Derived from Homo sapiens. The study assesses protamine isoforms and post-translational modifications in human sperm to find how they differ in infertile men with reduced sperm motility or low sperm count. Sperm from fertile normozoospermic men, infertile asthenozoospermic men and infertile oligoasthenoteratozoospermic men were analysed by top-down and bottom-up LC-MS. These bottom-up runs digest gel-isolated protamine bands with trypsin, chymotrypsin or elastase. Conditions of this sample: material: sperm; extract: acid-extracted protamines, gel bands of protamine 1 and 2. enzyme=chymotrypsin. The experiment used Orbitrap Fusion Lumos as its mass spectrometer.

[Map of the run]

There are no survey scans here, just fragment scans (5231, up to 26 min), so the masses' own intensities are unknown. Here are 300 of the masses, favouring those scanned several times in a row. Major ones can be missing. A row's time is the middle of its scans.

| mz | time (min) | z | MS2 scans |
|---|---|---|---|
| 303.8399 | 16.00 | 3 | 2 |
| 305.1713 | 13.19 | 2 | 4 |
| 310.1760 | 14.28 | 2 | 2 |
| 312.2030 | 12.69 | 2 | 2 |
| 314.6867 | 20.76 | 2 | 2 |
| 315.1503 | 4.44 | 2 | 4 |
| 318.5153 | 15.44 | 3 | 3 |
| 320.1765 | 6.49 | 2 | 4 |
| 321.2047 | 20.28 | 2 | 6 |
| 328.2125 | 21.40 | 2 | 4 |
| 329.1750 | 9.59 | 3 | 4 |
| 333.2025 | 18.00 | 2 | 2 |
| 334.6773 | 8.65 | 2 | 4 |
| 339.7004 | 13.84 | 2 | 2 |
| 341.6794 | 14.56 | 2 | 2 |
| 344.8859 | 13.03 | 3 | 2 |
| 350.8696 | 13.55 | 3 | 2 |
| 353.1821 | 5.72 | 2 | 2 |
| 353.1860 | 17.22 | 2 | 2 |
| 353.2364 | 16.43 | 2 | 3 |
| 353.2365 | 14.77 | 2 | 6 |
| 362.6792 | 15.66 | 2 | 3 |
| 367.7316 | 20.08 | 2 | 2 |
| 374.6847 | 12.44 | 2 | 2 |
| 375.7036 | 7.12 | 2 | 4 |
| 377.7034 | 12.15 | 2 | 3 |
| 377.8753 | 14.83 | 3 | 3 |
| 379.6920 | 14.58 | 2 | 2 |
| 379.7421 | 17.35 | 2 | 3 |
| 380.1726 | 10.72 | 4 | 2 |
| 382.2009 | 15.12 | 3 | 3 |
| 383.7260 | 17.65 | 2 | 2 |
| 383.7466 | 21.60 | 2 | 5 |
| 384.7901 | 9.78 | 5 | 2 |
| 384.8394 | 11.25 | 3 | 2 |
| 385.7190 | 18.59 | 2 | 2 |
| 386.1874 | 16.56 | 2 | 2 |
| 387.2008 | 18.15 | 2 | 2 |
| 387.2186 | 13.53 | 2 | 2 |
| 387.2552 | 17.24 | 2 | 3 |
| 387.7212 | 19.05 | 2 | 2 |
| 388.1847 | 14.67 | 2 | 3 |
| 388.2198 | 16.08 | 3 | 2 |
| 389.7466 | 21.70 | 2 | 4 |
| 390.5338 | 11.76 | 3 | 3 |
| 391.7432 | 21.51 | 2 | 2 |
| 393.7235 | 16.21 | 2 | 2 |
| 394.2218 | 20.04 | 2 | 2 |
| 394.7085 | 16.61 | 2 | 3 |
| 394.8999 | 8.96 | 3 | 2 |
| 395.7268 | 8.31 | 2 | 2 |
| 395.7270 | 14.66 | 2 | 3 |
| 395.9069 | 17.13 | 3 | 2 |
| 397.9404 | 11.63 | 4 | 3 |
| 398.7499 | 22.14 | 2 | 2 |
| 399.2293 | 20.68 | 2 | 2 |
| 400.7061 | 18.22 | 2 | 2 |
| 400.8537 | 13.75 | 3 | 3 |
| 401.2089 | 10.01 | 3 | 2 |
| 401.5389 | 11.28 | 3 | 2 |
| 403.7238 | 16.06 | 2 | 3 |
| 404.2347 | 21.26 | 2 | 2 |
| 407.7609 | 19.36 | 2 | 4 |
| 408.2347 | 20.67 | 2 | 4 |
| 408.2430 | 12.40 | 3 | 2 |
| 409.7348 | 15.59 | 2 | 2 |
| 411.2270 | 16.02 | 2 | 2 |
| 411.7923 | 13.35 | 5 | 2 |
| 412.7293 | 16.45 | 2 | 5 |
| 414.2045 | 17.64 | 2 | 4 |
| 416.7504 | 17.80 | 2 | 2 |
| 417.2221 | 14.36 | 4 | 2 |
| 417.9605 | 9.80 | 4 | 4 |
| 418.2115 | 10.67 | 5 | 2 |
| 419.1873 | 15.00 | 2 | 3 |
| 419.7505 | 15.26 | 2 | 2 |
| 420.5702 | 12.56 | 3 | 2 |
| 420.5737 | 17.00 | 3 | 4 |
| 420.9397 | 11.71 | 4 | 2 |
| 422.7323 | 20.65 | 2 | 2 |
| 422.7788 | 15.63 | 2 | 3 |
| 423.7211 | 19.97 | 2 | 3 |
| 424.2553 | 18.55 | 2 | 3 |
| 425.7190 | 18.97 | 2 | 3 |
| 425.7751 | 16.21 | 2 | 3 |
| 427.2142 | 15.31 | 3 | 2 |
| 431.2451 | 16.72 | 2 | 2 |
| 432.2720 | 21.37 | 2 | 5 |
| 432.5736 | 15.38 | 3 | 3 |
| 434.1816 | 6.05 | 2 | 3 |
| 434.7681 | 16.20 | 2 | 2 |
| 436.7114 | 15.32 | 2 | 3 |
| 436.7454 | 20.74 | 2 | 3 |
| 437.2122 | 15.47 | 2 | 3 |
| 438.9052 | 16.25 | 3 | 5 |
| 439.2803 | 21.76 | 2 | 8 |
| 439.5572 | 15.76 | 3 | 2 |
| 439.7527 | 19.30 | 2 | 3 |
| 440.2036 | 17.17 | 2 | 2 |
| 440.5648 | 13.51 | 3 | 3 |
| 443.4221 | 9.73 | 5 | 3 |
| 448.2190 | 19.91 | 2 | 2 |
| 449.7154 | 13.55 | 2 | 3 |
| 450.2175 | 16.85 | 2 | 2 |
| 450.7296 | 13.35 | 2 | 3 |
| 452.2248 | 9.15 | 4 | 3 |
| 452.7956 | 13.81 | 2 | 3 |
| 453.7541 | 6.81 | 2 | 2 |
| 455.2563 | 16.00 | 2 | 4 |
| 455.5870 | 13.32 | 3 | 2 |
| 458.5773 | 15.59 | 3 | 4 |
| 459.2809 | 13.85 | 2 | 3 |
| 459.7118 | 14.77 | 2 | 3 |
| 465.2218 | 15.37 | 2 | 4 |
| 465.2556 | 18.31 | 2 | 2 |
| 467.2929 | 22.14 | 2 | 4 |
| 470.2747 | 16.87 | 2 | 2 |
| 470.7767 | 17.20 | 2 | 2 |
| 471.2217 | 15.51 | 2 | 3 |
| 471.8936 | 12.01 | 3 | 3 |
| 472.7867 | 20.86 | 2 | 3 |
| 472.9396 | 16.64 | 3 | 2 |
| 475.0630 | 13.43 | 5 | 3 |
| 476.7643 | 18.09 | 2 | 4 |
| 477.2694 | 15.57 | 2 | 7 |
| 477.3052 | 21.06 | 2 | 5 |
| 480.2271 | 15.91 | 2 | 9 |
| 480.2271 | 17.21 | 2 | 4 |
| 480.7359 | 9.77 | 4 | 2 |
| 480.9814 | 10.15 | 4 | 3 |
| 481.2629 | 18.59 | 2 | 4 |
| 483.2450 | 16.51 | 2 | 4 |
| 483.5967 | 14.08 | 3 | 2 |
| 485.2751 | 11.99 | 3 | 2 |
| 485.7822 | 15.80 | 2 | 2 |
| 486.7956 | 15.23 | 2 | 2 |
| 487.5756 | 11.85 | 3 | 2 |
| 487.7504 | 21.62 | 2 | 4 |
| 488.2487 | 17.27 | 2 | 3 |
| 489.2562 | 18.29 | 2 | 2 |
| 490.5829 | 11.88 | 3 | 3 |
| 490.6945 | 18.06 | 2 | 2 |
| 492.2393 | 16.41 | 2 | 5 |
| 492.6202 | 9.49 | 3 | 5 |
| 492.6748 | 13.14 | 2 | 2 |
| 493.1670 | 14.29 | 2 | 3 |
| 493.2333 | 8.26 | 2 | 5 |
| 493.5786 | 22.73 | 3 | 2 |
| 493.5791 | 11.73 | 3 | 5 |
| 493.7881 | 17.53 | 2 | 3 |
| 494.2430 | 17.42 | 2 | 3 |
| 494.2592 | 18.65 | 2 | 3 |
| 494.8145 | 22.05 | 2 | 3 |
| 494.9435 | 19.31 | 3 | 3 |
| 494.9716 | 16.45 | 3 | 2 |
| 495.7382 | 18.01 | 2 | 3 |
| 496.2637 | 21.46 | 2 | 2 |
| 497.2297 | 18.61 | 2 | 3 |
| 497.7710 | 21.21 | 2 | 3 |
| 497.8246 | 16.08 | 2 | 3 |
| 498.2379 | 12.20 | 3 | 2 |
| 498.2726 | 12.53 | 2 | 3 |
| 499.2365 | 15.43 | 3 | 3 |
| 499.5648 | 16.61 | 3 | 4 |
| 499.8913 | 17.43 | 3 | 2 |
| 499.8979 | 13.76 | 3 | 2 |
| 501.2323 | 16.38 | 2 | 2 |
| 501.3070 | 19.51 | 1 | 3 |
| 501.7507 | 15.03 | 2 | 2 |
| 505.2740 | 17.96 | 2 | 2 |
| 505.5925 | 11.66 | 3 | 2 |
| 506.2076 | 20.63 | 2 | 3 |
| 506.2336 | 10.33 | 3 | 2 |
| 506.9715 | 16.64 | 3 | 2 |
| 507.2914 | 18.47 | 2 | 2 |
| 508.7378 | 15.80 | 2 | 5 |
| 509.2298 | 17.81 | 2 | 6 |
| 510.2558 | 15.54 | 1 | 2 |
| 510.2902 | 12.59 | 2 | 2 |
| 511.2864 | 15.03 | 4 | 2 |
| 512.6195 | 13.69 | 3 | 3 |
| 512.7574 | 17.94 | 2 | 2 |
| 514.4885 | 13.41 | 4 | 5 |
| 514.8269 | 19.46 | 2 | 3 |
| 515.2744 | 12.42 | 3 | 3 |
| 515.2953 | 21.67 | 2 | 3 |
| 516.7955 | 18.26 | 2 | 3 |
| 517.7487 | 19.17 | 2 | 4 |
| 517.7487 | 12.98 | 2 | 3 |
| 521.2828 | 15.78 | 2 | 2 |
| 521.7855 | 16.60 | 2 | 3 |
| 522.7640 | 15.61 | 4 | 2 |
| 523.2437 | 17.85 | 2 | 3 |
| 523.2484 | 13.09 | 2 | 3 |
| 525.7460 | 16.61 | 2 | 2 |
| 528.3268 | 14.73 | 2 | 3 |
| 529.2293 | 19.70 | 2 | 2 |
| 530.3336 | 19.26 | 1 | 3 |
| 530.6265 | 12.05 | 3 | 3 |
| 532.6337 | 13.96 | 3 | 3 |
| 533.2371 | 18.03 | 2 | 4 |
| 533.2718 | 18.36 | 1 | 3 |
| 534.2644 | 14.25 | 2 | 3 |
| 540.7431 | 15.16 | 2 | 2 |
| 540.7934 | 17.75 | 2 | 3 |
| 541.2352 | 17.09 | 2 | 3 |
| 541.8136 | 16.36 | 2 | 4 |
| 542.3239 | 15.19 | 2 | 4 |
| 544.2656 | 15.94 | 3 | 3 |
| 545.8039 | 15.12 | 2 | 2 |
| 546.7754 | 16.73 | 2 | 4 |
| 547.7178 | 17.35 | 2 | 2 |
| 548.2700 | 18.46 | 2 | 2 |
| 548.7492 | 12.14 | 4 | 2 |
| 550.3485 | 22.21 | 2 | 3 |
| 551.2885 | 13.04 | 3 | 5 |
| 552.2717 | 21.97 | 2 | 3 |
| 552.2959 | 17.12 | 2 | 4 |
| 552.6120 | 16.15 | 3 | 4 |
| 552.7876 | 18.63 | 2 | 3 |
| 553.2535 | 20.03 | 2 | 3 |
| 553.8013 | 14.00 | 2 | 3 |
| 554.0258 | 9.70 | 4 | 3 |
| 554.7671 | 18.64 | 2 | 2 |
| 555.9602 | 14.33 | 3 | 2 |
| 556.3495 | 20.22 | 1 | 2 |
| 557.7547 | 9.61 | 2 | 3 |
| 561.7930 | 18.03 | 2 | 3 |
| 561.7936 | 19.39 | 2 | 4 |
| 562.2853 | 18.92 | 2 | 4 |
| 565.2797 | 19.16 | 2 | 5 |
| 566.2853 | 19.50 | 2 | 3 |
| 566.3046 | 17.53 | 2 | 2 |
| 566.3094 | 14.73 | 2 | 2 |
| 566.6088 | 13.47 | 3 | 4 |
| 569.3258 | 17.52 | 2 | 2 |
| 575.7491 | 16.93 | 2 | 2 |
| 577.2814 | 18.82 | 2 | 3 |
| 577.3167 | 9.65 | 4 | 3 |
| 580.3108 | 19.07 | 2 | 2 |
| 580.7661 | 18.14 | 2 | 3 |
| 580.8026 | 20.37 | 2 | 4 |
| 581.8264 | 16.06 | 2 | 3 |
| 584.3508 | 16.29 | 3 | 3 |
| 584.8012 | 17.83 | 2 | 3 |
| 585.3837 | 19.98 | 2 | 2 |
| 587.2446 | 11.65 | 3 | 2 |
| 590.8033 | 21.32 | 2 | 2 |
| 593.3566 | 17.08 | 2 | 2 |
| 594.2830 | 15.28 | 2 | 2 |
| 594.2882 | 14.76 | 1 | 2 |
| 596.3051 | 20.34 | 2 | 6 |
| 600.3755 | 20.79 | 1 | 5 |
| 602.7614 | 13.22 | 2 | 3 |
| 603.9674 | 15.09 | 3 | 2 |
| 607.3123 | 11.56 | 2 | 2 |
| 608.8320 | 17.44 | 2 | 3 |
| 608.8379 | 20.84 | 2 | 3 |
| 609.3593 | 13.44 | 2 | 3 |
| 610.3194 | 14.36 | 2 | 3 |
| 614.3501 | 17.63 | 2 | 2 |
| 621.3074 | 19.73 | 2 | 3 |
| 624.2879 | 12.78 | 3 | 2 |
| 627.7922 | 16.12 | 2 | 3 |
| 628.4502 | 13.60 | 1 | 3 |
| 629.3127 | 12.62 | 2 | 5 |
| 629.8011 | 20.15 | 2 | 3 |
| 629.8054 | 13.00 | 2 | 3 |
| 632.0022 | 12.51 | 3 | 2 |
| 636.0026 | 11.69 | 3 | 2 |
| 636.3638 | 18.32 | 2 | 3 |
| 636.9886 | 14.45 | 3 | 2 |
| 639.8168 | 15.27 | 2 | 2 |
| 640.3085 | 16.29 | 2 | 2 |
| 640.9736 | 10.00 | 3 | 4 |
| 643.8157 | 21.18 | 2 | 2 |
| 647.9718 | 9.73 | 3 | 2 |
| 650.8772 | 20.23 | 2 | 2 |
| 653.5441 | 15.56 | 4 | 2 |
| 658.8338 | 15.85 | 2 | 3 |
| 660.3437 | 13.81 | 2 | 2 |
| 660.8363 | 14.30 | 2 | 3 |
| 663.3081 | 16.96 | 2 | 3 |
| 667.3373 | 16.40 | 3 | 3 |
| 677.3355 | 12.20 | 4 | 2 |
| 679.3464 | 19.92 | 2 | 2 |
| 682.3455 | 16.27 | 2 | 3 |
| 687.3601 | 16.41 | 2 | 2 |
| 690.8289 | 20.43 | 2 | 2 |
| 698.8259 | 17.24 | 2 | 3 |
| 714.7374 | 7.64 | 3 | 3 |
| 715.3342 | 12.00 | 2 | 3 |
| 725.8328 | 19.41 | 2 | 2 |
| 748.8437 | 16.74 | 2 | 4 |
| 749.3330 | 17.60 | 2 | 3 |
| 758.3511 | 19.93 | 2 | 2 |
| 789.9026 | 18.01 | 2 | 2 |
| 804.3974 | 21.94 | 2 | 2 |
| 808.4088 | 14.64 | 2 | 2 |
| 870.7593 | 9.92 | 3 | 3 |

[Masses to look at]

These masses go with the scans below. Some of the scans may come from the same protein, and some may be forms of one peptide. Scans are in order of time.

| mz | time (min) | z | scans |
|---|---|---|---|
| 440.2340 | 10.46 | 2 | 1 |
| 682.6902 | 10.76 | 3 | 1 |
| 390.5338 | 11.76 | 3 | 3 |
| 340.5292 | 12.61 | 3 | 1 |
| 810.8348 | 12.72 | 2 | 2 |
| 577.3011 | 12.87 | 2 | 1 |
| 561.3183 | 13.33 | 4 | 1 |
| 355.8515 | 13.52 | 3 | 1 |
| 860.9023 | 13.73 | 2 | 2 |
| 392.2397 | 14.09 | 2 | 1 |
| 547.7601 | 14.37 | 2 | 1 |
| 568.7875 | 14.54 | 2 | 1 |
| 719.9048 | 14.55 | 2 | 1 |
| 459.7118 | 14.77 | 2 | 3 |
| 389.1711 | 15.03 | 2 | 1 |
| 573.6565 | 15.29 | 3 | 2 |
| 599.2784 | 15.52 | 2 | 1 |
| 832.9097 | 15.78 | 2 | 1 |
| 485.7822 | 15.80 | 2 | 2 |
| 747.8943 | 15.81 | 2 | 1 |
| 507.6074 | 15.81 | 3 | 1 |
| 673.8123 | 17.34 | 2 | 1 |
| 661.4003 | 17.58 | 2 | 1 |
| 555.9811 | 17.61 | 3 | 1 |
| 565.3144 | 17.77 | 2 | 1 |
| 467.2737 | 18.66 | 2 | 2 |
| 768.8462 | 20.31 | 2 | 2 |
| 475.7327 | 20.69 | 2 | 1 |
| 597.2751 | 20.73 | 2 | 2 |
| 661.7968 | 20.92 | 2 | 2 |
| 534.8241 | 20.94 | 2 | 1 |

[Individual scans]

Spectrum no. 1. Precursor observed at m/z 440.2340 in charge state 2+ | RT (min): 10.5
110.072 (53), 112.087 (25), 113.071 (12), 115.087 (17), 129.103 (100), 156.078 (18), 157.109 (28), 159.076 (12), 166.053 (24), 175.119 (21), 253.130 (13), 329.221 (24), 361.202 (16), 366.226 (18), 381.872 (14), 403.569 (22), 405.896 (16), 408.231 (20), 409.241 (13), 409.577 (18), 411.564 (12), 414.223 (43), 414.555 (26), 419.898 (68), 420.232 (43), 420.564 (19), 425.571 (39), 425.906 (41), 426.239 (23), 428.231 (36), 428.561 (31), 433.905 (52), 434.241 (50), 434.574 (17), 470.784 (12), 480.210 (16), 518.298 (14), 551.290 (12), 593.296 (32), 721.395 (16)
Labelled peaks: {"166.053": "y1", "480.210": "y4", "593.296": "y5", "721.395": "y6", "361.202": "y6^2", "159.076": "b2"}
Leading candidate: GTKIKDAM[+15.9949]
Estimated probability: 65%
Alternative assignments: none in contention
Source protein: Chymotrypsinogen A (P00766, Bos taurus), a common contaminant, if the peptide is right

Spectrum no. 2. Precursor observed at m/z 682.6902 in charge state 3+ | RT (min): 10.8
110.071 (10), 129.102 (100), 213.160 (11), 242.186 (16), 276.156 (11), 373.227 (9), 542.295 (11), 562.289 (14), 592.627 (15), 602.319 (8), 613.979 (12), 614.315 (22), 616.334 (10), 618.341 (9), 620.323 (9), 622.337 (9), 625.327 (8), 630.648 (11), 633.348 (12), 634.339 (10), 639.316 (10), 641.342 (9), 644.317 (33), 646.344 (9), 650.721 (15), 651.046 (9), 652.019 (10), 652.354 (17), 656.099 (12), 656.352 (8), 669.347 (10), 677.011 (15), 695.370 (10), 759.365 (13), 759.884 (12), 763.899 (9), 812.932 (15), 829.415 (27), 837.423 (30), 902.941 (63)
Labelled peaks: {"276.156": "y2", "837.423": "y15^2", "902.941": "y16^2", "242.186": "b2", "373.227": "b3", "677.011": "parent-17^3", "110.071": "imm H"}
Leading candidate: IKMGVAAHKKSHEESHKE
Estimated probability: 60%
Alternative assignments: none in contention
Source protein: Protein S100-A8 (S100A8, P05109), if the peptide is right

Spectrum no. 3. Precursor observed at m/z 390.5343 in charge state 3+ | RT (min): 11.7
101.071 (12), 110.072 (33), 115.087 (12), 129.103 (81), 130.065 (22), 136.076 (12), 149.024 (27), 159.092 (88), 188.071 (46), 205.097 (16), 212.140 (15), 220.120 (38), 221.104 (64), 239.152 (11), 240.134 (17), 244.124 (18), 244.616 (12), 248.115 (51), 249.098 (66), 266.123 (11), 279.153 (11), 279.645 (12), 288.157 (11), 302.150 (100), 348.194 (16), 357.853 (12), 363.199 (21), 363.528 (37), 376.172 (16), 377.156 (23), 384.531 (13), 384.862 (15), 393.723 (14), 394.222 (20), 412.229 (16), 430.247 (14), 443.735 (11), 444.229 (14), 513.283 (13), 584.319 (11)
Labelled peaks: {"205.097": "y1", "302.150": "y2", "430.247": "y3", "266.123": "b2", "513.283": "y4-64", "584.319": "y5-64", "444.229": "y7-17^2", "248.115": "b2-18", "249.098": "b2-17", "376.172": "b3-18", "377.156": "b3-17", "288.157": "b5-18^2", "101.071": "a1", "384.531": "parent-18^3", "384.862": "parent-17^3", "394.222": "internal HQK", "110.072": "imm H", "159.092": "imm W"}
Leading candidate: QHQKAM[+15.9949]KPW
Estimated probability: 99%
Alternative assignments: none in contention
Source protein: Alpha-S2-casein (CSN1S2, P02663, Bos taurus), a common contaminant

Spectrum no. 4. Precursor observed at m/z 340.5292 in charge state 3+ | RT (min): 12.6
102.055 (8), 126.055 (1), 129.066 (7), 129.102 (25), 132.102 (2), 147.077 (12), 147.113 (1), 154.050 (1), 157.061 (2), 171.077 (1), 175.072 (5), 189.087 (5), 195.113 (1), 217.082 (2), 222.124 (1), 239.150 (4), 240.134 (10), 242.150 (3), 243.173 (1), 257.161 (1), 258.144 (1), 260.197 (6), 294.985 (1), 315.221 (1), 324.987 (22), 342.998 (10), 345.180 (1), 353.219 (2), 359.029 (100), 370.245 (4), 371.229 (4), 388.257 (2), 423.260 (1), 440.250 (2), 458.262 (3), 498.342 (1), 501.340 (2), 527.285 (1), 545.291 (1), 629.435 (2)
Labelled peaks: {"132.102": "y1", "260.197": "y2", "388.257": "y3", "501.340": "y4", "629.435": "y5", "315.221": "y5^2", "423.260": "y7^2", "175.072": "b2", "243.173": "y2-17", "370.245": "y3-18", "371.229": "y3-17", "458.262": "y8-17^2", "157.061": "b2-18", "147.077": "a2", "102.055": "imm E"}
Leading candidate: SSSEKIQKL
Estimated probability: 99%
Alternative assignments: none in contention
Source protein: Chymotrypsinogen A (P00766, Bos taurus), a common contaminant

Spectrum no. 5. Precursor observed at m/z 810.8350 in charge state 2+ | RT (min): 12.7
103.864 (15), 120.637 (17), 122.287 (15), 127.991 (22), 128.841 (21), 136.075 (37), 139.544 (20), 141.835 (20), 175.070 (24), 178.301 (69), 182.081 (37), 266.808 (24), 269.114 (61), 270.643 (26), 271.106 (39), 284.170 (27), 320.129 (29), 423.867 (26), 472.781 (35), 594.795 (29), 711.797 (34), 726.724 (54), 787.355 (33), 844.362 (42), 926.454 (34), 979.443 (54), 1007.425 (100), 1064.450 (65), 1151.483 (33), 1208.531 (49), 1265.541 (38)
Labelled peaks: {"182.081": "y1", "269.114": "y2", "787.355": "b11", "844.362": "b12", "1007.425": "b13", "1064.450": "b14", "1151.483": "b15", "1265.541": "b17", "711.797": "b19-17^2", "175.070": "internal SS", "136.075": "imm Y"}
Leading candidate: SGGGSRGGGGGGYGSGGSSY
Estimated probability: 85%
Alternative assignments: GSGGGGGGGRGSYGSGGSSY - 5%
Another sequence also explains some of the peaks.

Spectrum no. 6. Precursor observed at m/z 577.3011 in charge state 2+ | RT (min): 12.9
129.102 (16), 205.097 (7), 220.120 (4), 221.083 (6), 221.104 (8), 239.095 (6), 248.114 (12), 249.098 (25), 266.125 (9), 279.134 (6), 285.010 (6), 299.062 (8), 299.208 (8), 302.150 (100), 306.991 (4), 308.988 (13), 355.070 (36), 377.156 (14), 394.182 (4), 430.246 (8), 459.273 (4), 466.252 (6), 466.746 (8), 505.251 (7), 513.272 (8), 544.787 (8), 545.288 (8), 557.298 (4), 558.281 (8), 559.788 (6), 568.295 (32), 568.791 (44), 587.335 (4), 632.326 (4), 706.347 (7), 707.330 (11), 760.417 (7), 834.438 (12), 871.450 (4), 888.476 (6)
Relative to scan 3, the neutral mass is about 15.99 Da lighter. Recurring here: that scan's b2, y1, y2 and y3.
Labelled peaks: {"205.097": "y1", "302.150": "y2", "430.246": "y3", "632.326": "y5", "760.417": "y6", "888.476": "y7", "513.272": "y8^2", "266.125": "b2", "394.182": "b3", "871.450": "y7-17", "248.114": "b2-18", "249.098": "b2-17", "377.156": "b3-17", "505.251": "b4-17", "706.347": "b6-18", "707.330": "b6-17", "834.438": "b7-18", "466.252": "b8-18^2", "466.746": "b8-17^2", "568.295": "parent-18^2", "568.791": "parent-17^2", "459.273": "internal KAMK"}
Leading candidate: QHQKAMKPW
Estimated probability: 99%
Alternative assignments: none in contention
Source protein: Alpha-S2-casein (CSN1S2, P02663, Bos taurus), a common contaminant

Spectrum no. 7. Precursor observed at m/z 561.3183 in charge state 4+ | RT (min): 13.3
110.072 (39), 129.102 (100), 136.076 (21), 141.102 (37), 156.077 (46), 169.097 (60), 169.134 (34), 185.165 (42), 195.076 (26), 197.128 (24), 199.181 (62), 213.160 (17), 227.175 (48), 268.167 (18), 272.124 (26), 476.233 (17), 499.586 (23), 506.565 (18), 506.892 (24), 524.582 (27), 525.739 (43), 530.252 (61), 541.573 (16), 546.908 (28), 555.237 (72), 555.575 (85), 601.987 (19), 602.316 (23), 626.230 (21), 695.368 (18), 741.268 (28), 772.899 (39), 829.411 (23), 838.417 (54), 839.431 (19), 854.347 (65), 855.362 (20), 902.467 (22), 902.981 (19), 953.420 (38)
Labelled peaks: {"772.899": "y14^2", "838.417": "y15^2", "902.467": "y16^2", "601.987": "y16^3", "227.175": "b2", "129.102": "y1-18", "829.411": "y15-18^2", "199.181": "a2", "110.072": "imm H", "602.316": "y16^3 iso1"}
Leading candidate: ILVIKMGVAAHKKSHEESHK
Estimated probability: 60%
Alternative assignments: none in contention
Source protein: Protein S100-A8 (S100A8, P05109), if the peptide is right

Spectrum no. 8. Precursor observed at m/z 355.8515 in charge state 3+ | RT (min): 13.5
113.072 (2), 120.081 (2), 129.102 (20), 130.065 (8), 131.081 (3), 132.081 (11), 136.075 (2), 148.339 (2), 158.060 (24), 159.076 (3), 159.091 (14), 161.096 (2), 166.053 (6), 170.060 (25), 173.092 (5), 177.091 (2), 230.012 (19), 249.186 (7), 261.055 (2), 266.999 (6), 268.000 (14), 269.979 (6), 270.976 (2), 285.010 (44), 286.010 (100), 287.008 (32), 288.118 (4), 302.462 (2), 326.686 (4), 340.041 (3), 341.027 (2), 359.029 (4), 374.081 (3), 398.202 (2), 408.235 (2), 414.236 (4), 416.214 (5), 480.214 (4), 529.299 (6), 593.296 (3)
Labelled peaks: {"166.053": "y1", "480.214": "y4", "593.296": "y5", "173.092": "y2-64", "288.118": "y3-64", "416.214": "y4-64", "529.299": "y5-64", "159.091": "imm W"}
Leading candidate: WGTKIKDAM[+15.9949]
Estimated probability: 70%
Alternative assignments: none in contention
Source protein: Chymotrypsinogen A (P00766, Bos taurus), a common contaminant, if the peptide is right

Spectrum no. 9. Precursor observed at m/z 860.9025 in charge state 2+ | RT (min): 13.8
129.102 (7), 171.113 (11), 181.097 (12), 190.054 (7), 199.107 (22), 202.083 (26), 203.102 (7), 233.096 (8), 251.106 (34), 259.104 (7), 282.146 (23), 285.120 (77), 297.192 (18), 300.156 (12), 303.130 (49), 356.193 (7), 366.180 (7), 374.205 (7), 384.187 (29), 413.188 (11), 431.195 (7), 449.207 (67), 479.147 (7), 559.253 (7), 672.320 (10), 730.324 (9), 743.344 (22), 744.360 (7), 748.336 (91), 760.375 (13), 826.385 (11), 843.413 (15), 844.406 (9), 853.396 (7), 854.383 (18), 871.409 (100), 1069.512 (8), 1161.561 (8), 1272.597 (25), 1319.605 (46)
Labelled peaks: {"251.106": "y2", "449.207": "y4", "1319.605": "y12", "202.083": "b2", "303.130": "b3", "1272.597": "b12", "233.096": "y2-18", "431.195": "y4-18", "559.253": "y5-18", "285.120": "b3-18", "384.187": "b4-18", "171.113": "internal PT-28", "181.097": "internal PT-18", "199.107": "internal PT", "203.102": "internal TT", "282.146": "internal PTT-18", "297.192": "internal PAK", "300.156": "internal PTT"}
Leading candidate: SNTVPAKSC[+57.0215]QAQPTTM
Estimated probability: 90%
Alternative assignments: none in contention
Source protein: Kappa-casein (CSN3, P02668, Bos taurus), a common contaminant

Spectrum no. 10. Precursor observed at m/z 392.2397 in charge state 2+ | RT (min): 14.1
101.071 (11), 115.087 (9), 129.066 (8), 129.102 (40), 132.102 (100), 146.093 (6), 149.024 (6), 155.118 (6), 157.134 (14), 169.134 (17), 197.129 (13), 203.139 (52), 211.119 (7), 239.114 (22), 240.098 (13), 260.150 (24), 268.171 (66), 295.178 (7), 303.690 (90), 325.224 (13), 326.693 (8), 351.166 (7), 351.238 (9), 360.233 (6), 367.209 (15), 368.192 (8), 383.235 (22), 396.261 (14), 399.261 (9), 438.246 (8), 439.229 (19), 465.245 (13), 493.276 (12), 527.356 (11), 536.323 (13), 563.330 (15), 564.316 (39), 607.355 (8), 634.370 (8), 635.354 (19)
Labelled peaks: {"132.102": "y1", "203.139": "y2", "399.261": "y4", "527.356": "y5", "326.693": "b6^2", "239.114": "b2-18", "240.098": "b2-17", "367.209": "b3-18", "368.192": "b3-17", "465.245": "b4-17", "563.330": "b5-18", "564.316": "b5-17", "634.370": "b6-18", "635.354": "b6-17", "101.071": "a1", "383.235": "parent-18^2", "169.134": "internal PV-28", "197.129": "internal PV", "325.224": "internal KPV", "396.261": "internal KPVA"}
Leading candidate: QQKPVAL
Estimated probability: 99%
Alternative assignments: none in contention
Source protein: Kappa-casein (CSN3, P02668, Bos taurus), a common contaminant

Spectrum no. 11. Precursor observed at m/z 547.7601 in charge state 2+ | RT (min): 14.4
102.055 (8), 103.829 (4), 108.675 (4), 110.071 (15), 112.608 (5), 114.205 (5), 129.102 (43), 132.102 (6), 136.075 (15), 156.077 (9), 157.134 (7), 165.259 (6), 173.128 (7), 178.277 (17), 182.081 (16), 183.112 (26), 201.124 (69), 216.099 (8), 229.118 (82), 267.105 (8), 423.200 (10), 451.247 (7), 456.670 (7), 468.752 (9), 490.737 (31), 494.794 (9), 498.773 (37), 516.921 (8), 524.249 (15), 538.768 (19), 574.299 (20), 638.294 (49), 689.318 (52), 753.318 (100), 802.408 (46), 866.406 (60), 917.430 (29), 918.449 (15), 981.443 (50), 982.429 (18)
Labelled peaks: {"267.105": "y2", "423.200": "y3", "524.249": "y4", "638.294": "y5", "753.318": "y6", "866.406": "y7", "981.443": "y8", "229.118": "b2", "102.055": "y1-18", "689.318": "y6-64", "802.408": "y7-64", "917.430": "y8-64", "201.124": "a2", "216.099": "internal NT"}
Leading candidate: LDIDNTRM[+15.9949]T
Estimated probability: 99%
Alternative assignments: none in contention
Source protein: Keratin, type I cytoskeletal 9 (KRT9, P35527) (or a close relative), a common contaminant

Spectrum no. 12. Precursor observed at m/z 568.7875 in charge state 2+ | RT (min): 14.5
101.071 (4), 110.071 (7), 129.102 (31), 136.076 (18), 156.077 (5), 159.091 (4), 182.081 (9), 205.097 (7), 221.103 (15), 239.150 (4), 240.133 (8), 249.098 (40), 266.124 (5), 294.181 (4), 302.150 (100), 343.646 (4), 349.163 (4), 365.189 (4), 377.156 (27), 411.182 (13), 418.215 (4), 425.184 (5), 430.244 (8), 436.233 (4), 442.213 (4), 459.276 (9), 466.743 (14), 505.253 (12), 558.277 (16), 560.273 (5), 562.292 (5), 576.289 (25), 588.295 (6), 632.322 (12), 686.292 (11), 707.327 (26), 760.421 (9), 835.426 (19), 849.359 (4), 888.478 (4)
Compared with scan 6, this peptide measures about 17.03 Da lighter. Recurring here: that scan's y1, y2, y3, y5, y6 and y7. Moved by the same mass: that scan's b2 to 249.098, b3 to 377.156.
Labelled peaks: {"205.097": "y1", "302.150": "y2", "430.244": "y3", "632.322": "y5", "760.421": "y6", "888.478": "y7", "249.098": "b2", "377.156": "b3", "505.253": "b4", "576.289": "b5", "707.327": "b6", "835.426": "b7", "418.215": "b7^2", "466.743": "b8^2", "436.233": "y7-17^2", "558.277": "b5-18", "221.103": "a2", "349.163": "a3", "560.273": "parent-17^2", "266.124": "internal HQ", "459.276": "internal KAMK", "101.071": "imm Q", "110.071": "imm H", "159.091": "imm W"}
Leading candidate: [-17.0265]-QHQKAMKPW
Estimated probability: 99%
Alternative assignments: none in contention
Source protein: Alpha-S2-casein (CSN1S2, P02663, Bos taurus), a common contaminant

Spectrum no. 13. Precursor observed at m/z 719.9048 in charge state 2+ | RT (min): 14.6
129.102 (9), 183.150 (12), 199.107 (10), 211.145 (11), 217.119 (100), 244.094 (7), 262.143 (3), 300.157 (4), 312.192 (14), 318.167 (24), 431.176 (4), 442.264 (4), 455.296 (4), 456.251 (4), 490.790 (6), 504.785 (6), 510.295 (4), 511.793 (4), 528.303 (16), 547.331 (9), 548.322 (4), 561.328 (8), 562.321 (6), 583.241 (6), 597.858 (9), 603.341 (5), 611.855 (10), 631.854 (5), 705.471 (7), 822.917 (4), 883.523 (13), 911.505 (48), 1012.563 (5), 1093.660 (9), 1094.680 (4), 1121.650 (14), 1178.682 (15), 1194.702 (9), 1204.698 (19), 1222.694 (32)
Labelled peaks: {"217.119": "y2", "318.167": "y3", "528.303": "y5", "244.094": "b2", "911.505": "b8", "456.251": "b8^2", "504.785": "b9^2", "1121.650": "b10", "561.328": "b10^2", "1222.694": "b11", "611.855": "b11^2", "199.107": "y2-18", "300.157": "y3-18", "510.295": "y5-18", "1178.682": "y11-17", "1204.698": "b11-18", "603.341": "b11-17^2", "1194.702": "a11", "183.150": "internal PI-28", "211.145": "internal PI", "312.192": "internal PIT"}
Leading candidate: DQVKRNAVPITPT
Estimated probability: 90%
Alternative assignments: none in contention
Source protein: Alpha-S2-casein (CSN1S2, P02663, Bos taurus), a common contaminant

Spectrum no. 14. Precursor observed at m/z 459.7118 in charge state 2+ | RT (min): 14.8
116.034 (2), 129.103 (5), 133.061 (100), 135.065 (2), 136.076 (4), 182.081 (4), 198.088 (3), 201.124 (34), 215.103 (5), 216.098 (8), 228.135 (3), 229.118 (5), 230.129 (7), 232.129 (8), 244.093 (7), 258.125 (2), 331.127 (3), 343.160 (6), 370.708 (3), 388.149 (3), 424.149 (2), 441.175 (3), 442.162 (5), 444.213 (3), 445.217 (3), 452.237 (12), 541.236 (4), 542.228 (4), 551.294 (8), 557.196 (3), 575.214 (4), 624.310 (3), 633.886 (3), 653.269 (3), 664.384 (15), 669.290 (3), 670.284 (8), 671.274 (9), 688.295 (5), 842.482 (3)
Labelled peaks: {"133.061": "y1", "232.129": "y2", "229.118": "b2", "343.160": "b3", "444.213": "b4", "116.034": "y1-17", "215.103": "y2-17", "669.290": "b7-18", "201.124": "a2", "198.088": "internal NT-18", "216.098": "internal NT", "228.135": "internal IN", "244.093": "internal DGA", "331.127": "internal NTD", "388.149": "internal NTDG"}
Leading candidate: DINTDGAVN
Estimated probability: 99%
Alternative assignments: none in contention
Source protein: Protein S100-A8 (S100A8, P05109)

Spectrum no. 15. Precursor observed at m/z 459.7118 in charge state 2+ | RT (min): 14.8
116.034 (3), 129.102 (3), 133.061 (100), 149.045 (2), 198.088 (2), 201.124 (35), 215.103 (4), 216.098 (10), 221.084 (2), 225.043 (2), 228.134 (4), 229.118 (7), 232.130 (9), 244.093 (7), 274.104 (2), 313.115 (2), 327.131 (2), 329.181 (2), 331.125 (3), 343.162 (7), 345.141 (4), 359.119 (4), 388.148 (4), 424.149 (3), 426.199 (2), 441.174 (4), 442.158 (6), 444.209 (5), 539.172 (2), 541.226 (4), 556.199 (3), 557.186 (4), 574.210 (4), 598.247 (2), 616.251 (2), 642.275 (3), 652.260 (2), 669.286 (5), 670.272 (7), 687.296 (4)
The same precursor as scan 14 and at about the same time. Shared peaks include scan 14's b2, b3, b4, y1 and y2.
Labelled peaks: {"133.061": "y1", "232.130": "y2", "229.118": "b2", "343.162": "b3", "444.209": "b4", "687.296": "b7", "116.034": "y1-17", "215.103": "y2-17", "426.199": "b4-18", "541.226": "b5-18", "598.247": "b6-18", "669.286": "b7-18", "670.272": "b7-17", "201.124": "a2", "198.088": "internal NT-18", "216.098": "internal NT", "228.134": "internal IN", "244.093": "internal DGA", "274.104": "internal TDG", "313.115": "internal NTD-18", "329.181": "internal INT", "331.125": "internal NTD", "345.141": "internal TDGA", "388.148": "internal NTDG"}
Leading candidate: DINTDGAVN
Estimated probability: 99%
Alternative assignments: none in contention
Source protein: Protein S100-A8 (S100A8, P05109)

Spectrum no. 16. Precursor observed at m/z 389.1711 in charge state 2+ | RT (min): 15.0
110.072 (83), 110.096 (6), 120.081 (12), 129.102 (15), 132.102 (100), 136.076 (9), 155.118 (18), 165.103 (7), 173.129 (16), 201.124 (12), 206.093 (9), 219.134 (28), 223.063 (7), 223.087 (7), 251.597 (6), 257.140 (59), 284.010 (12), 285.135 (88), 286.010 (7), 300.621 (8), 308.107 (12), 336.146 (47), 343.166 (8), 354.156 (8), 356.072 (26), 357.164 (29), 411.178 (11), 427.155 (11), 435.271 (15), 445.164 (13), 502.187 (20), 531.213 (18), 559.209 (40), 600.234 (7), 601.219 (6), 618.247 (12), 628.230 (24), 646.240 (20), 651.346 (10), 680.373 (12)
Labelled peaks: {"132.102": "y1", "219.134": "y2", "285.135": "b2", "445.164": "b3", "502.187": "b4", "251.597": "b4^2", "559.209": "b5", "646.240": "b6", "201.124": "y2-18", "427.155": "b3-18", "628.230": "b6-18", "257.140": "a2", "531.213": "a5", "618.247": "a6", "308.107": "internal FC[+57.0215]", "110.072": "imm H", "120.081": "imm F"}
Leading candidate: HFC[+57.0215]GGSL
Estimated probability: 99%
Alternative assignments: none in contention
Source protein: Chymotrypsinogen A (P00766, Bos taurus) (or a close relative), a common contaminant

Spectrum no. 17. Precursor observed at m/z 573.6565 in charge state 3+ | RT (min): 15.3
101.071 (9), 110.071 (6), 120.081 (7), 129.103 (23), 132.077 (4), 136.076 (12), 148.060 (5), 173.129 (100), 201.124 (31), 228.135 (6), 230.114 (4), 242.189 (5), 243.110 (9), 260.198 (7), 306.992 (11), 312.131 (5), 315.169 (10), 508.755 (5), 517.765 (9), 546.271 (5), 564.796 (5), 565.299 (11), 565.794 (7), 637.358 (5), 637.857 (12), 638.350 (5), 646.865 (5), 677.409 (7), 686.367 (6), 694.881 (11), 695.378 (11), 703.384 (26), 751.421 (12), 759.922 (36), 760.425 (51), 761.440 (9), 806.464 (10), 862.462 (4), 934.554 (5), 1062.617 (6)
Labelled peaks: {"677.409": "y5", "806.464": "y6", "934.554": "y7", "1062.617": "y8", "703.384": "y11^2", "759.922": "y12^2", "201.124": "b2", "637.358": "y10-18^2", "637.857": "y10-17^2", "694.881": "y11-17^2", "751.421": "y12-17^2", "173.129": "a2", "228.135": "internal IN", "230.114": "internal QT", "243.110": "internal NQ", "101.071": "imm Q", "120.081": "imm F", "695.378": "y11-17^2 iso1", "760.425": "y12^2 iso1"}
Leading candidate: TVINQTQKENLRKF
Estimated probability: 90%
Alternative assignments: none in contention
Source protein: Large ribosomal subunit protein uL29 (RPL35, P42766)

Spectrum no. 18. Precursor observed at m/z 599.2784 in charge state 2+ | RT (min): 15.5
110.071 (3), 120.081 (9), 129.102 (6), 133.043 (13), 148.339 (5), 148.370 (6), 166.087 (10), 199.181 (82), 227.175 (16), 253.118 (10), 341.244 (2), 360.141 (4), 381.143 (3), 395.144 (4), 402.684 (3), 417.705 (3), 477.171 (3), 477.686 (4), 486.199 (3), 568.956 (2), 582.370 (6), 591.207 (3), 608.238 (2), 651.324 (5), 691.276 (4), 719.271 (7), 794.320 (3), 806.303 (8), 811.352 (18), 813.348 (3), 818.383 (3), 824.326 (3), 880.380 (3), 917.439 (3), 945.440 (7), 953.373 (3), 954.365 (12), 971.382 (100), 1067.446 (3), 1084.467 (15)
Labelled peaks: {"166.087": "y1", "253.118": "y2", "651.324": "y5", "811.352": "y6", "971.382": "y7", "486.199": "y7^2", "1084.467": "y8", "227.175": "b2", "945.440": "b7", "794.320": "y6-17", "953.373": "y7-18", "954.365": "y7-17", "477.686": "y7-17^2", "1067.446": "y8-17", "199.181": "a2", "917.439": "a7", "477.171": "internal C[+57.0215]C[+57.0215]R", "120.081": "imm F", "133.043": "imm C(cam)"}
Leading candidate: IIC[+57.0215]C[+57.0215]RNQSF
Estimated probability: 99%
Alternative assignments: none in contention
Source protein: Acrosomal protein SP-10 (ACRV1, P26436)

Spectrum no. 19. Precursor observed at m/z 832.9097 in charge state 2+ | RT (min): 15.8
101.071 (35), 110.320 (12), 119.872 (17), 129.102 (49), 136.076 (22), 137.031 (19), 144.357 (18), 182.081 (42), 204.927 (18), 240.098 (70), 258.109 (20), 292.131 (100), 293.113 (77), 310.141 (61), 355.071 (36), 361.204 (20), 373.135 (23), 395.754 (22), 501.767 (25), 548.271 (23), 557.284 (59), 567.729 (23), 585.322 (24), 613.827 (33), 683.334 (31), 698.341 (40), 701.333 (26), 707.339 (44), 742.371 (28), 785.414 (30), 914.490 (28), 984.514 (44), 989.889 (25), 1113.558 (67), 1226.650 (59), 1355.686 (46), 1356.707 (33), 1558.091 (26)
Labelled peaks: {"182.081": "y1", "310.141": "y2", "785.414": "b7", "984.514": "b9", "1113.558": "b10", "557.284": "b10^2", "1226.650": "b11", "613.827": "b11^2", "1355.686": "b12", "742.371": "b13^2", "292.131": "y2-18", "293.113": "y2-17", "548.271": "b10-18^2", "240.098": "internal EQ-18", "258.109": "internal EQ", "101.071": "imm Q", "136.076": "imm Y"}
Leading candidate: KQAKEEAQAEIEQY
Estimated probability: 90%
Alternative assignments: none in contention
Source protein: V-type proton ATPase subunit G 1 (ATP6V1G1, O75348)

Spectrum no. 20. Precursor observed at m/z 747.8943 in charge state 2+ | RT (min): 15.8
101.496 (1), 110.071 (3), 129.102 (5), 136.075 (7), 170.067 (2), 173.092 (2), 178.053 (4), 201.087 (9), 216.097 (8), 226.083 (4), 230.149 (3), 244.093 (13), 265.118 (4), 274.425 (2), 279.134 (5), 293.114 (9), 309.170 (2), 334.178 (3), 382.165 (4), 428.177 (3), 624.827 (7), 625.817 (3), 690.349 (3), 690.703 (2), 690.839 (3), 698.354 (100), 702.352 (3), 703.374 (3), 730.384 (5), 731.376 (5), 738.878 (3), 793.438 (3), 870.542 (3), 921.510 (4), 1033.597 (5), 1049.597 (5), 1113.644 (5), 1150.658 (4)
Labelled peaks: {"382.165": "y3", "793.438": "y7", "921.510": "y8", "1049.597": "y9", "1150.658": "y10", "244.093": "b2", "702.352": "b6", "1113.644": "b10", "703.374": "b12^2", "201.087": "y2-18", "226.083": "b2-18", "428.177": "b4-18", "216.097": "a2", "738.878": "parent-18^2", "334.178": "internal GIY", "136.075": "imm Y"}
Leading candidate: NETTKQKLGIYEA
Estimated probability: 99%
Alternative assignments: none in contention
Source protein: Desmoplakin (DSP, P15924)

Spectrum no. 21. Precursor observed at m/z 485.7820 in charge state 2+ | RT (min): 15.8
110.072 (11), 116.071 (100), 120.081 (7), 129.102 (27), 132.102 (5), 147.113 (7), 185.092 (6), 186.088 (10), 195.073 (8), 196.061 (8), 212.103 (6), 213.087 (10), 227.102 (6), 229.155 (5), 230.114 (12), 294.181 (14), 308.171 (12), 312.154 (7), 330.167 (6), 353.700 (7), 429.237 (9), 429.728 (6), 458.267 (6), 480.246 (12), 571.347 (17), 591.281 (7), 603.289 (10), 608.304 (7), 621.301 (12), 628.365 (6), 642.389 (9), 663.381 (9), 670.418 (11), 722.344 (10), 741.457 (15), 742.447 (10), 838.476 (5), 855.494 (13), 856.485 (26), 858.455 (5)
Labelled peaks: {"116.071": "y1", "230.114": "y2", "429.237": "y8^2", "458.267": "b4", "571.347": "b5", "670.418": "b6", "741.457": "b7", "855.494": "b8", "212.103": "y2-18", "213.087": "y2-17", "838.476": "b8-17", "186.088": "internal AN", "312.154": "internal DTI-18", "330.167": "internal DTI"}
Leading candidate: IKDTIVANP
Estimated probability: 99%
Alternative assignments: none in contention
Source protein: Prostate-specific antigen (KLK3, P07288)

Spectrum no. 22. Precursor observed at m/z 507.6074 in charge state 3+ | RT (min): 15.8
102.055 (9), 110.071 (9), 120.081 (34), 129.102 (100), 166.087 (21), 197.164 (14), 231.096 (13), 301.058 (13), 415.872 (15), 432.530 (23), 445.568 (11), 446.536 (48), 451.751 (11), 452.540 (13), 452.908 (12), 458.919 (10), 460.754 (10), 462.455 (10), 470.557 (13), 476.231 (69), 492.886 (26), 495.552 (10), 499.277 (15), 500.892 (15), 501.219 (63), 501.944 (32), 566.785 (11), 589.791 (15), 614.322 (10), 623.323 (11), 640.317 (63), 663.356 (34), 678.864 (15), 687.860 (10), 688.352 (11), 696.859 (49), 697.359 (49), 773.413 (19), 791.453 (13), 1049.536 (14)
Labelled peaks: {"166.087": "y1", "663.356": "y5", "791.453": "y6", "460.754": "y7^2", "1049.536": "y8", "589.791": "y9^2", "640.317": "y10^2", "696.859": "y11^2", "687.860": "y11-18^2", "688.352": "y11-17^2", "102.055": "imm E", "120.081": "imm F", "697.359": "y11^2 iso1"}
Leading candidate: KLTEEEKNRLNF
Estimated probability: 99%
Alternative assignments: none in contention
Source protein: Alpha-S2-casein (CSN1S2, P02663, Bos taurus), a common contaminant

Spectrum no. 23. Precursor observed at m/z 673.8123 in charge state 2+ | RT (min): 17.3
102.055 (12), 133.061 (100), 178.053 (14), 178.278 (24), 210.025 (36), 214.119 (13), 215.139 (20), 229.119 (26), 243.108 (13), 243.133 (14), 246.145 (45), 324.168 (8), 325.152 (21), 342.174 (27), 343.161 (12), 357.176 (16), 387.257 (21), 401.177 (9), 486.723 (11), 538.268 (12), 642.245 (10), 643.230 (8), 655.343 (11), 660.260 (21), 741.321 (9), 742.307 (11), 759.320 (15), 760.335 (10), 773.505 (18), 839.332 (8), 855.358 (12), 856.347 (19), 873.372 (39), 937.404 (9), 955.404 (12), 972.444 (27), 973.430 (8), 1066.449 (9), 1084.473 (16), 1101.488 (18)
Labelled peaks: {"133.061": "y1", "246.145": "y2", "401.177": "b4", "660.260": "b7", "759.320": "b8", "873.372": "b9", "972.444": "b10", "1101.488": "b11", "229.119": "y2-17", "357.176": "y3-18", "642.245": "b7-18", "643.230": "b7-17", "741.321": "b8-18", "742.307": "b8-17", "855.358": "b9-18", "856.347": "b9-17", "955.404": "b10-17", "1084.473": "b11-17", "214.119": "internal VN", "215.139": "internal EI-28", "243.108": "internal QN", "243.133": "internal EI", "325.152": "internal NVE-18", "343.161": "internal NVE", "102.055": "imm E"}
Leading candidate: TGQNSGDVNVEIN
Estimated probability: 99%
Alternative assignments: none in contention
Source protein: Keratin, type I cytoskeletal 9 (KRT9, P35527) (or a close relative), a common contaminant

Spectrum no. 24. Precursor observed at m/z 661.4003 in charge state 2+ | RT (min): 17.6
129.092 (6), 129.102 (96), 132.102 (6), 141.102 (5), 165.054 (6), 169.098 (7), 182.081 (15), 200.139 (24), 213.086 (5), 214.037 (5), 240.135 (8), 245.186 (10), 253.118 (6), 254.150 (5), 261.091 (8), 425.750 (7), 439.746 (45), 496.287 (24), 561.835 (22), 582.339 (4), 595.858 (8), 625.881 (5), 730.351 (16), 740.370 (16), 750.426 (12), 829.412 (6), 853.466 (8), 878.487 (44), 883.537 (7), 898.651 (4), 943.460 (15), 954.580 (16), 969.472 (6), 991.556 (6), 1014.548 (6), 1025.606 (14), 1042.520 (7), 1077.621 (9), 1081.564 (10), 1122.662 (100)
Labelled peaks: {"132.102": "y1", "245.186": "y2", "883.537": "y8", "954.580": "y9", "1025.606": "y10", "1122.662": "y11", "561.835": "y11^2", "625.881": "y12^2", "200.139": "b2", "1077.621": "b11", "595.858": "b12^2", "240.135": "internal PAA", "582.339": "internal PAAVRS"}
Leading candidate: AKPAAVRSPAQIL
Estimated probability: 99%
Alternative assignments: none in contention
Source protein: Kappa-casein (CSN3, P02668, Bos taurus), a common contaminant

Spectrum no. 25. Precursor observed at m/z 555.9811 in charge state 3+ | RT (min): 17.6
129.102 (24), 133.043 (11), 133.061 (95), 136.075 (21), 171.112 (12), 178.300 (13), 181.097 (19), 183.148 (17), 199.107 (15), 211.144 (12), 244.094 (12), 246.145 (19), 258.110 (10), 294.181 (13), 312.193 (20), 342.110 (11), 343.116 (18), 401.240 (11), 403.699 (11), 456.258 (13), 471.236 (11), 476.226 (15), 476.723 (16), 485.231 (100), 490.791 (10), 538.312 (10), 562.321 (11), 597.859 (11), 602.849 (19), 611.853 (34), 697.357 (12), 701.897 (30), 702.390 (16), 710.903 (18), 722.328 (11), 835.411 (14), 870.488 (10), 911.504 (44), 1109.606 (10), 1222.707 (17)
Against scan 13, this peptide measures about 227.13 Da heavier. The peaks in common include that scan's b2, b8, b8^2, b11 and b11^2.
Labelled peaks: {"133.061": "y1", "246.145": "y2", "244.094": "b2", "911.504": "b8", "456.258": "b8^2", "1222.707": "b11", "611.853": "b11^2", "710.903": "b13^2", "602.849": "b11-18^2", "701.897": "b13-18^2", "702.390": "b13-17^2", "294.181": "internal PIT-18", "312.193": "internal PIT"}
Leading candidate: DQVKRNAVPITPTLN
Estimated probability: 90%
Alternative assignments: none in contention
Source protein: Alpha-S2-casein (CSN1S2, P02663, Bos taurus), a common contaminant

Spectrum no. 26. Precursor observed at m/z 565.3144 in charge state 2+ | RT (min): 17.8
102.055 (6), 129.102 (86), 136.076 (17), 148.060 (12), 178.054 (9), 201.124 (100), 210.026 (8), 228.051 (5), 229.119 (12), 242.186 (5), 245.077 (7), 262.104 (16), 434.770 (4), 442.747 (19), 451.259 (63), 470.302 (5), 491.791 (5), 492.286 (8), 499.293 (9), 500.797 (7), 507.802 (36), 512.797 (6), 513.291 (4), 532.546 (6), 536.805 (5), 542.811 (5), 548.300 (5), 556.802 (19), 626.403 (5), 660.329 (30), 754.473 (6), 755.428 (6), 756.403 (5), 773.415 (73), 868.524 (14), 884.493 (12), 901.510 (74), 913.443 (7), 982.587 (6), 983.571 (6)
Labelled peaks: {"148.060": "y1", "262.104": "y2", "660.329": "y5", "773.415": "y6", "901.510": "y7", "451.259": "y7^2", "507.802": "y8^2", "229.119": "b2", "470.302": "b4", "626.403": "b5", "868.524": "b7", "434.770": "b7^2", "982.587": "b8", "491.791": "b8^2", "245.077": "y2-17", "756.403": "y6-17", "884.493": "y7-17", "442.747": "y7-17^2", "499.293": "y8-17^2", "201.124": "a2", "556.802": "parent-17^2", "242.186": "internal IK", "102.055": "imm E"}
Leading candidate: DIKIRLENE
Estimated probability: 99%
Alternative assignments: none in contention
Source protein: Keratin, type I cytoskeletal 10 (KRT10, P13645) (or a close relative), a common contaminant

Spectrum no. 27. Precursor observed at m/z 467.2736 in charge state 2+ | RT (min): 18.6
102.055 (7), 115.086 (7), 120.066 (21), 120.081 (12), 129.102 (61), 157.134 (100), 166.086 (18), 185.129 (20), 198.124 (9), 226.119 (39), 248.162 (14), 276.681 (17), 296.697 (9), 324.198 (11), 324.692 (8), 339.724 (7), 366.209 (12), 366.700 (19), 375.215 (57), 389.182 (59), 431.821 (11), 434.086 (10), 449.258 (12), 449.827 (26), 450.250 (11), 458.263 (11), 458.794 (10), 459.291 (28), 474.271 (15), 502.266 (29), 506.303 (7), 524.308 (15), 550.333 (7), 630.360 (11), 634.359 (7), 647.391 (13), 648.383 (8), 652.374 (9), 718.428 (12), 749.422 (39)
Labelled peaks: {"120.066": "y1", "248.162": "y2", "524.308": "y4", "652.374": "y5", "749.422": "y6", "375.215": "y6^2", "185.129": "b2", "102.055": "y1-18", "506.303": "y4-18", "634.359": "y5-18", "366.209": "y6-18^2", "366.700": "y6-17^2", "157.134": "a2", "198.124": "internal PQ-28", "226.119": "internal PQ", "389.182": "internal PQY", "502.266": "internal LPQY", "630.360": "internal PQYLK"}
Leading candidate: ALPQYLKT
Estimated probability: 99%
Alternative assignments: none in contention
Source protein: Alpha-S2-casein (CSN1S2, P02663, Bos taurus), a common contaminant

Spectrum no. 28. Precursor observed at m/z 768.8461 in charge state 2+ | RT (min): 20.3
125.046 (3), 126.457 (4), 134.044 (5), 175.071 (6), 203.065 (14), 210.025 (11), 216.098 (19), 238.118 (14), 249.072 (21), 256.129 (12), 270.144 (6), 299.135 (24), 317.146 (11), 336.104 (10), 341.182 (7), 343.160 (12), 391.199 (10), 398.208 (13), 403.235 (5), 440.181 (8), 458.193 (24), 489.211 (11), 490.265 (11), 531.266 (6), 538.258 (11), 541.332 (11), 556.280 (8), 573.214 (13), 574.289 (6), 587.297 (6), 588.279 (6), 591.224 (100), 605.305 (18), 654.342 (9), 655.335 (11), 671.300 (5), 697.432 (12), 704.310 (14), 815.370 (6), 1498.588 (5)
Labelled peaks: {"134.044": "y1", "249.072": "y2", "336.104": "y3", "591.224": "y6", "704.310": "y7", "216.098": "b2", "317.146": "b3", "574.289": "b6", "573.214": "y6-18", "299.135": "b3-18", "398.208": "b4-18", "815.370": "b8-18", "175.071": "internal SD-28", "203.065": "internal SD", "238.118": "internal PSA-18", "256.129": "internal PSA", "343.160": "internal PSAS", "458.193": "internal PSASD"}
Leading candidate: SQTVSAVC[+57.0215]LPSASDD
Estimated probability: 99%
Alternative assignments: none in contention
Source protein: Chymotrypsinogen A (P00766, Bos taurus), a common contaminant

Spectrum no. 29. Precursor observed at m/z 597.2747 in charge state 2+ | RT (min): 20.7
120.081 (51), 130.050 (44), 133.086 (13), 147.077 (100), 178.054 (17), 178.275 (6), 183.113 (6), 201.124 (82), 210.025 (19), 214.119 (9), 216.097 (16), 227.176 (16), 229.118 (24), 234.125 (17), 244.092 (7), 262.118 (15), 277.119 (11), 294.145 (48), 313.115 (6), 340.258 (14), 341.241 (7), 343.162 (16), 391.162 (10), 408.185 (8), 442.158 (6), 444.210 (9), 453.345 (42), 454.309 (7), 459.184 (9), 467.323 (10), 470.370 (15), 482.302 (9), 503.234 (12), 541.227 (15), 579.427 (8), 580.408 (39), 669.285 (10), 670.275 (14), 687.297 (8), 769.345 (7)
Against scan 14, this peptide measures about 275.13 Da heavier. The peaks in common include scan 14's b2, b3 and b4. Shifted by that mass: scan 14's y1 to 408.185 (y3 here).
Labelled peaks: {"147.077": "y1", "294.145": "y2", "408.185": "y3", "229.118": "b2", "343.162": "b3", "444.210": "b4", "687.297": "b7", "130.050": "y1-17", "277.119": "y2-17", "391.162": "y3-17", "541.227": "b5-18", "669.285": "b7-18", "670.275": "b7-17", "769.345": "b8-17", "201.124": "a2", "214.119": "internal VN", "216.097": "internal NT", "234.125": "internal NF-28", "244.092": "internal DGA", "262.118": "internal NF", "120.081": "imm F"}
Leading candidate: DINTDGAVNFQ
Estimated probability: 99%
Alternative assignments: none in contention
Source protein: Protein S100-A8 (S100A8, P05109)

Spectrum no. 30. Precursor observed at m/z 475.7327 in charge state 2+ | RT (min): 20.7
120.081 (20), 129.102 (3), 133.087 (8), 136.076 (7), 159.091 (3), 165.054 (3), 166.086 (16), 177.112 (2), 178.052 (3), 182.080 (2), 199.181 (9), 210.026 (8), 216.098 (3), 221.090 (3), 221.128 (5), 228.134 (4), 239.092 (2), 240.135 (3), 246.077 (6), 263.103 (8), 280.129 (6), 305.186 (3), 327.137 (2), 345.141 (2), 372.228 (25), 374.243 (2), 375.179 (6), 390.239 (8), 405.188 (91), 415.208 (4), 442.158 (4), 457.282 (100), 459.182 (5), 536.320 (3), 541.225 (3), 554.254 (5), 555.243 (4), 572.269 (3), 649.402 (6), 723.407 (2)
Labelled peaks: {"166.086": "y1", "280.129": "y2", "228.134": "b2", "572.269": "b6", "263.103": "y2-17", "554.254": "b6-18", "555.243": "b6-17", "120.081": "imm F"}
Leading candidate: INTDGAVNF
Estimated probability: 85%
Alternative assignments: none in contention
Source protein: Protein S100-A8 (S100A8, P05109)

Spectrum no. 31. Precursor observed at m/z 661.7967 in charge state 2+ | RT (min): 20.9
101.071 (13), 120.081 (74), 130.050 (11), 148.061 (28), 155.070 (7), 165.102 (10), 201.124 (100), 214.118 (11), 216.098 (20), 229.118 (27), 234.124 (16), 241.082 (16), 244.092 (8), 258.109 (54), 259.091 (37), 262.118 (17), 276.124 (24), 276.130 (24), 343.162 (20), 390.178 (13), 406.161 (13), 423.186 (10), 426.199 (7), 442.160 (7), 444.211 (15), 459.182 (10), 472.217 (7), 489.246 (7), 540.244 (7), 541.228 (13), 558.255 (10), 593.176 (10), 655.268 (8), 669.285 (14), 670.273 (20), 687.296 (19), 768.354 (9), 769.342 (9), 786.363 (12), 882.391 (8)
Compared with scan 29, this peptide measures about 129.04 Da heavier. The peaks in common include that scan's b2, b3, b4 and b7. Shifted by that mass: scan 29's y1 to 276.124 (y2 here), y2 to 423.186 (y3 here).
Labelled peaks: {"148.061": "y1", "276.124": "y2", "423.186": "y3", "229.118": "b2", "343.162": "b3", "444.211": "b4", "687.296": "b7", "786.363": "b8", "130.050": "y1-18", "258.109": "y2-18", "259.091": "y2-17", "406.161": "y3-17", "426.199": "b4-18", "541.228": "b5-18", "669.285": "b7-18", "670.273": "b7-17", "768.354": "b8-18", "769.342": "b8-17", "882.391": "b9-18", "201.124": "a2", "214.118": "internal VN", "216.098": "internal NT", "234.124": "internal NF-28", "244.092": "internal DGA", "262.118": "internal NF", "390.178": "internal NFQ", "489.246": "internal VNFQ", "101.071": "imm Q", "120.081": "imm F"}
Leading candidate: DINTDGAVNFQE
Estimated probability: 99%
Alternative assignments: none in contention
Source protein: Protein S100-A8 (S100A8, P05109)

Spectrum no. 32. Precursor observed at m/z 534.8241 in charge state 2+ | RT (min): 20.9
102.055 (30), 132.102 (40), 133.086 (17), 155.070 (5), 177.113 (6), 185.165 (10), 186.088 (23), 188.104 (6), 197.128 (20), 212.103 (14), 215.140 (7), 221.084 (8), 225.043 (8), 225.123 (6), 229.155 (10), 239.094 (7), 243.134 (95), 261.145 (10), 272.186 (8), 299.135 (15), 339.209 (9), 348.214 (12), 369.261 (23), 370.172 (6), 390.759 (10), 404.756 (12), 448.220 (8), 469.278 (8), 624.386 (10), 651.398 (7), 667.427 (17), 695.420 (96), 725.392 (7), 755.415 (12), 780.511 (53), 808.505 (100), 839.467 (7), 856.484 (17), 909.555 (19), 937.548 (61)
Labelled peaks: {"132.102": "y1", "261.145": "y2", "856.484": "y8", "369.261": "b3", "624.386": "b6", "695.420": "b7", "348.214": "b7^2", "808.505": "b8", "404.756": "b8^2", "937.548": "b9", "469.278": "b9^2", "243.134": "y2-18", "839.467": "y8-17", "339.209": "b7-18^2", "185.165": "a2", "667.427": "a7", "780.511": "a8", "909.555": "a9", "102.055": "imm E"}
Leading candidate: LVRPGTALEL
Estimated probability: 99%
Alternative assignments: none in contention
Source protein: Desmoplakin (DSP, P15924)

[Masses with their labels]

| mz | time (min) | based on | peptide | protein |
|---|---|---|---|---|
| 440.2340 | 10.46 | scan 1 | GTKIKDAM[+15.9949] (uncertain) | Chymotrypsinogen A (P00766) of Bos taurus, a contaminant, if the peptide is right |
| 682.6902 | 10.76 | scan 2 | IKMGVAAHKKSHEESHKE (uncertain) | S100A8, if the peptide is right |
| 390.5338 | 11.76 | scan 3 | QHQKAM[+15.9949]KPW | CSN1S2 of Bos taurus, a contaminant |
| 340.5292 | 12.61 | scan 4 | SSSEKIQKL | Chymotrypsinogen A (P00766) of Bos taurus, a contaminant |
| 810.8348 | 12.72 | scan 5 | SGGGSRGGGGGGYGSGGSSY | - |
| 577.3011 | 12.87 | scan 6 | QHQKAMKPW | CSN1S2 of Bos taurus, a contaminant |
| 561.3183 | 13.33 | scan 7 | ILVIKMGVAAHKKSHEESHK (uncertain) | S100A8, if the peptide is right |
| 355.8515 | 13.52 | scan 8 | WGTKIKDAM[+15.9949] (uncertain) | Chymotrypsinogen A (P00766) of Bos taurus, a contaminant, if the peptide is right |
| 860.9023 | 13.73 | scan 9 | SNTVPAKSC[+57.0215]QAQPTTM | CSN3 of Bos taurus, a contaminant |
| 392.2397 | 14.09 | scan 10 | QQKPVAL | CSN3 of Bos taurus, a contaminant |
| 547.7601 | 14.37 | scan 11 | LDIDNTRM[+15.9949]T | KRT9 (or a close relative), a contaminant |
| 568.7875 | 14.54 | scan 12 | [-17.0265]-QHQKAMKPW | CSN1S2 of Bos taurus, a contaminant |
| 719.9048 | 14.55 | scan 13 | DQVKRNAVPITPT | CSN1S2 of Bos taurus, a contaminant |
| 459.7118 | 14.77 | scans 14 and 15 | DINTDGAVN | S100A8 |
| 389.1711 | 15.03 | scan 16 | HFC[+57.0215]GGSL | Chymotrypsinogen A (P00766) of Bos taurus (or a close relative), a contaminant |
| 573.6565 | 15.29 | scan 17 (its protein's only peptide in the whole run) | TVINQTQKENLRKF | RPL35 (rests on one peptide) |
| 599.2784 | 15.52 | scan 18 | IIC[+57.0215]C[+57.0215]RNQSF | ACRV1 |
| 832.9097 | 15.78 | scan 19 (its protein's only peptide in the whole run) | KQAKEEAQAEIEQY | ATP6V1G1 (rests on one peptide) |
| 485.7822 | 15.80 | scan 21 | IKDTIVANP | KLK3 |
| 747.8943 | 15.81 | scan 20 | NETTKQKLGIYEA | DSP |
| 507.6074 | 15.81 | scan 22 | KLTEEEKNRLNF | CSN1S2 of Bos taurus, a contaminant |
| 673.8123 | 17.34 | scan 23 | TGQNSGDVNVEIN | KRT9 (or a close relative), a contaminant |
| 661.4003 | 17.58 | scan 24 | AKPAAVRSPAQIL | CSN3 of Bos taurus, a contaminant |
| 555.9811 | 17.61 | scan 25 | DQVKRNAVPITPTLN | CSN1S2 of Bos taurus, a contaminant |
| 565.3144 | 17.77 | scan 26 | DIKIRLENE | KRT10 (or a close relative), a contaminant |
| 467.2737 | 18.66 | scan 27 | ALPQYLKT | CSN1S2 of Bos taurus, a contaminant |
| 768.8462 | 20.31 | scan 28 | SQTVSAVC[+57.0215]LPSASDD | Chymotrypsinogen A (P00766) of Bos taurus, a contaminant |
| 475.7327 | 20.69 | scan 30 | INTDGAVNF | S100A8 |
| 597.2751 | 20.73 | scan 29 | DINTDGAVNFQ | S100A8 |
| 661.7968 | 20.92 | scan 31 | DINTDGAVNFQE | S100A8 |
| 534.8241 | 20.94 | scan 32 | LVRPGTALEL | DSP |

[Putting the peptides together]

- Scans 3, 6, 12, 13, 22, 25 and 27: 5 peptides of Alpha-S2-casein (CSN1S2, P02663, Bos taurus), a common contaminant. These scans cover residues 125-139, 167-178, 190-197 and 200-208 of its 222 residues.
- Scans 4, 16 and 28: 3 peptides of Chymotrypsinogen A (P00766, Bos taurus), a common contaminant. These scans cover residues 40-46, 75-83 and 115-129 of its 245 residues. 1 of the peptides could also come from a close relative. Scans 1 and 8 may belong here too.
- Scans 9, 10 and 24: 3 peptides of Kappa-casein (CSN3, P02668, Bos taurus), a common contaminant. These scans cover residues 65-71, 83-95 and 101-116 of its 190 residues.
- Scans 11 and 23: 2 peptides of Keratin, type I cytoskeletal 9 (KRT9, P35527), a common contaminant. These scans cover residues 227-235 and 300-312 of its 623 residues.
- Scans 14, 15, 29, 30 and 31: 4 peptides of Protein S100-A8 (S100A8, P05109). These scans cover residues 59-70 of its 93 residues. Scans 2 and 7 may belong here too.
- Scans 20 and 32: 2 peptides of Desmoplakin (DSP, P15924). These scans cover residues 2265-2277 and 2282-2291 of its 2871 residues.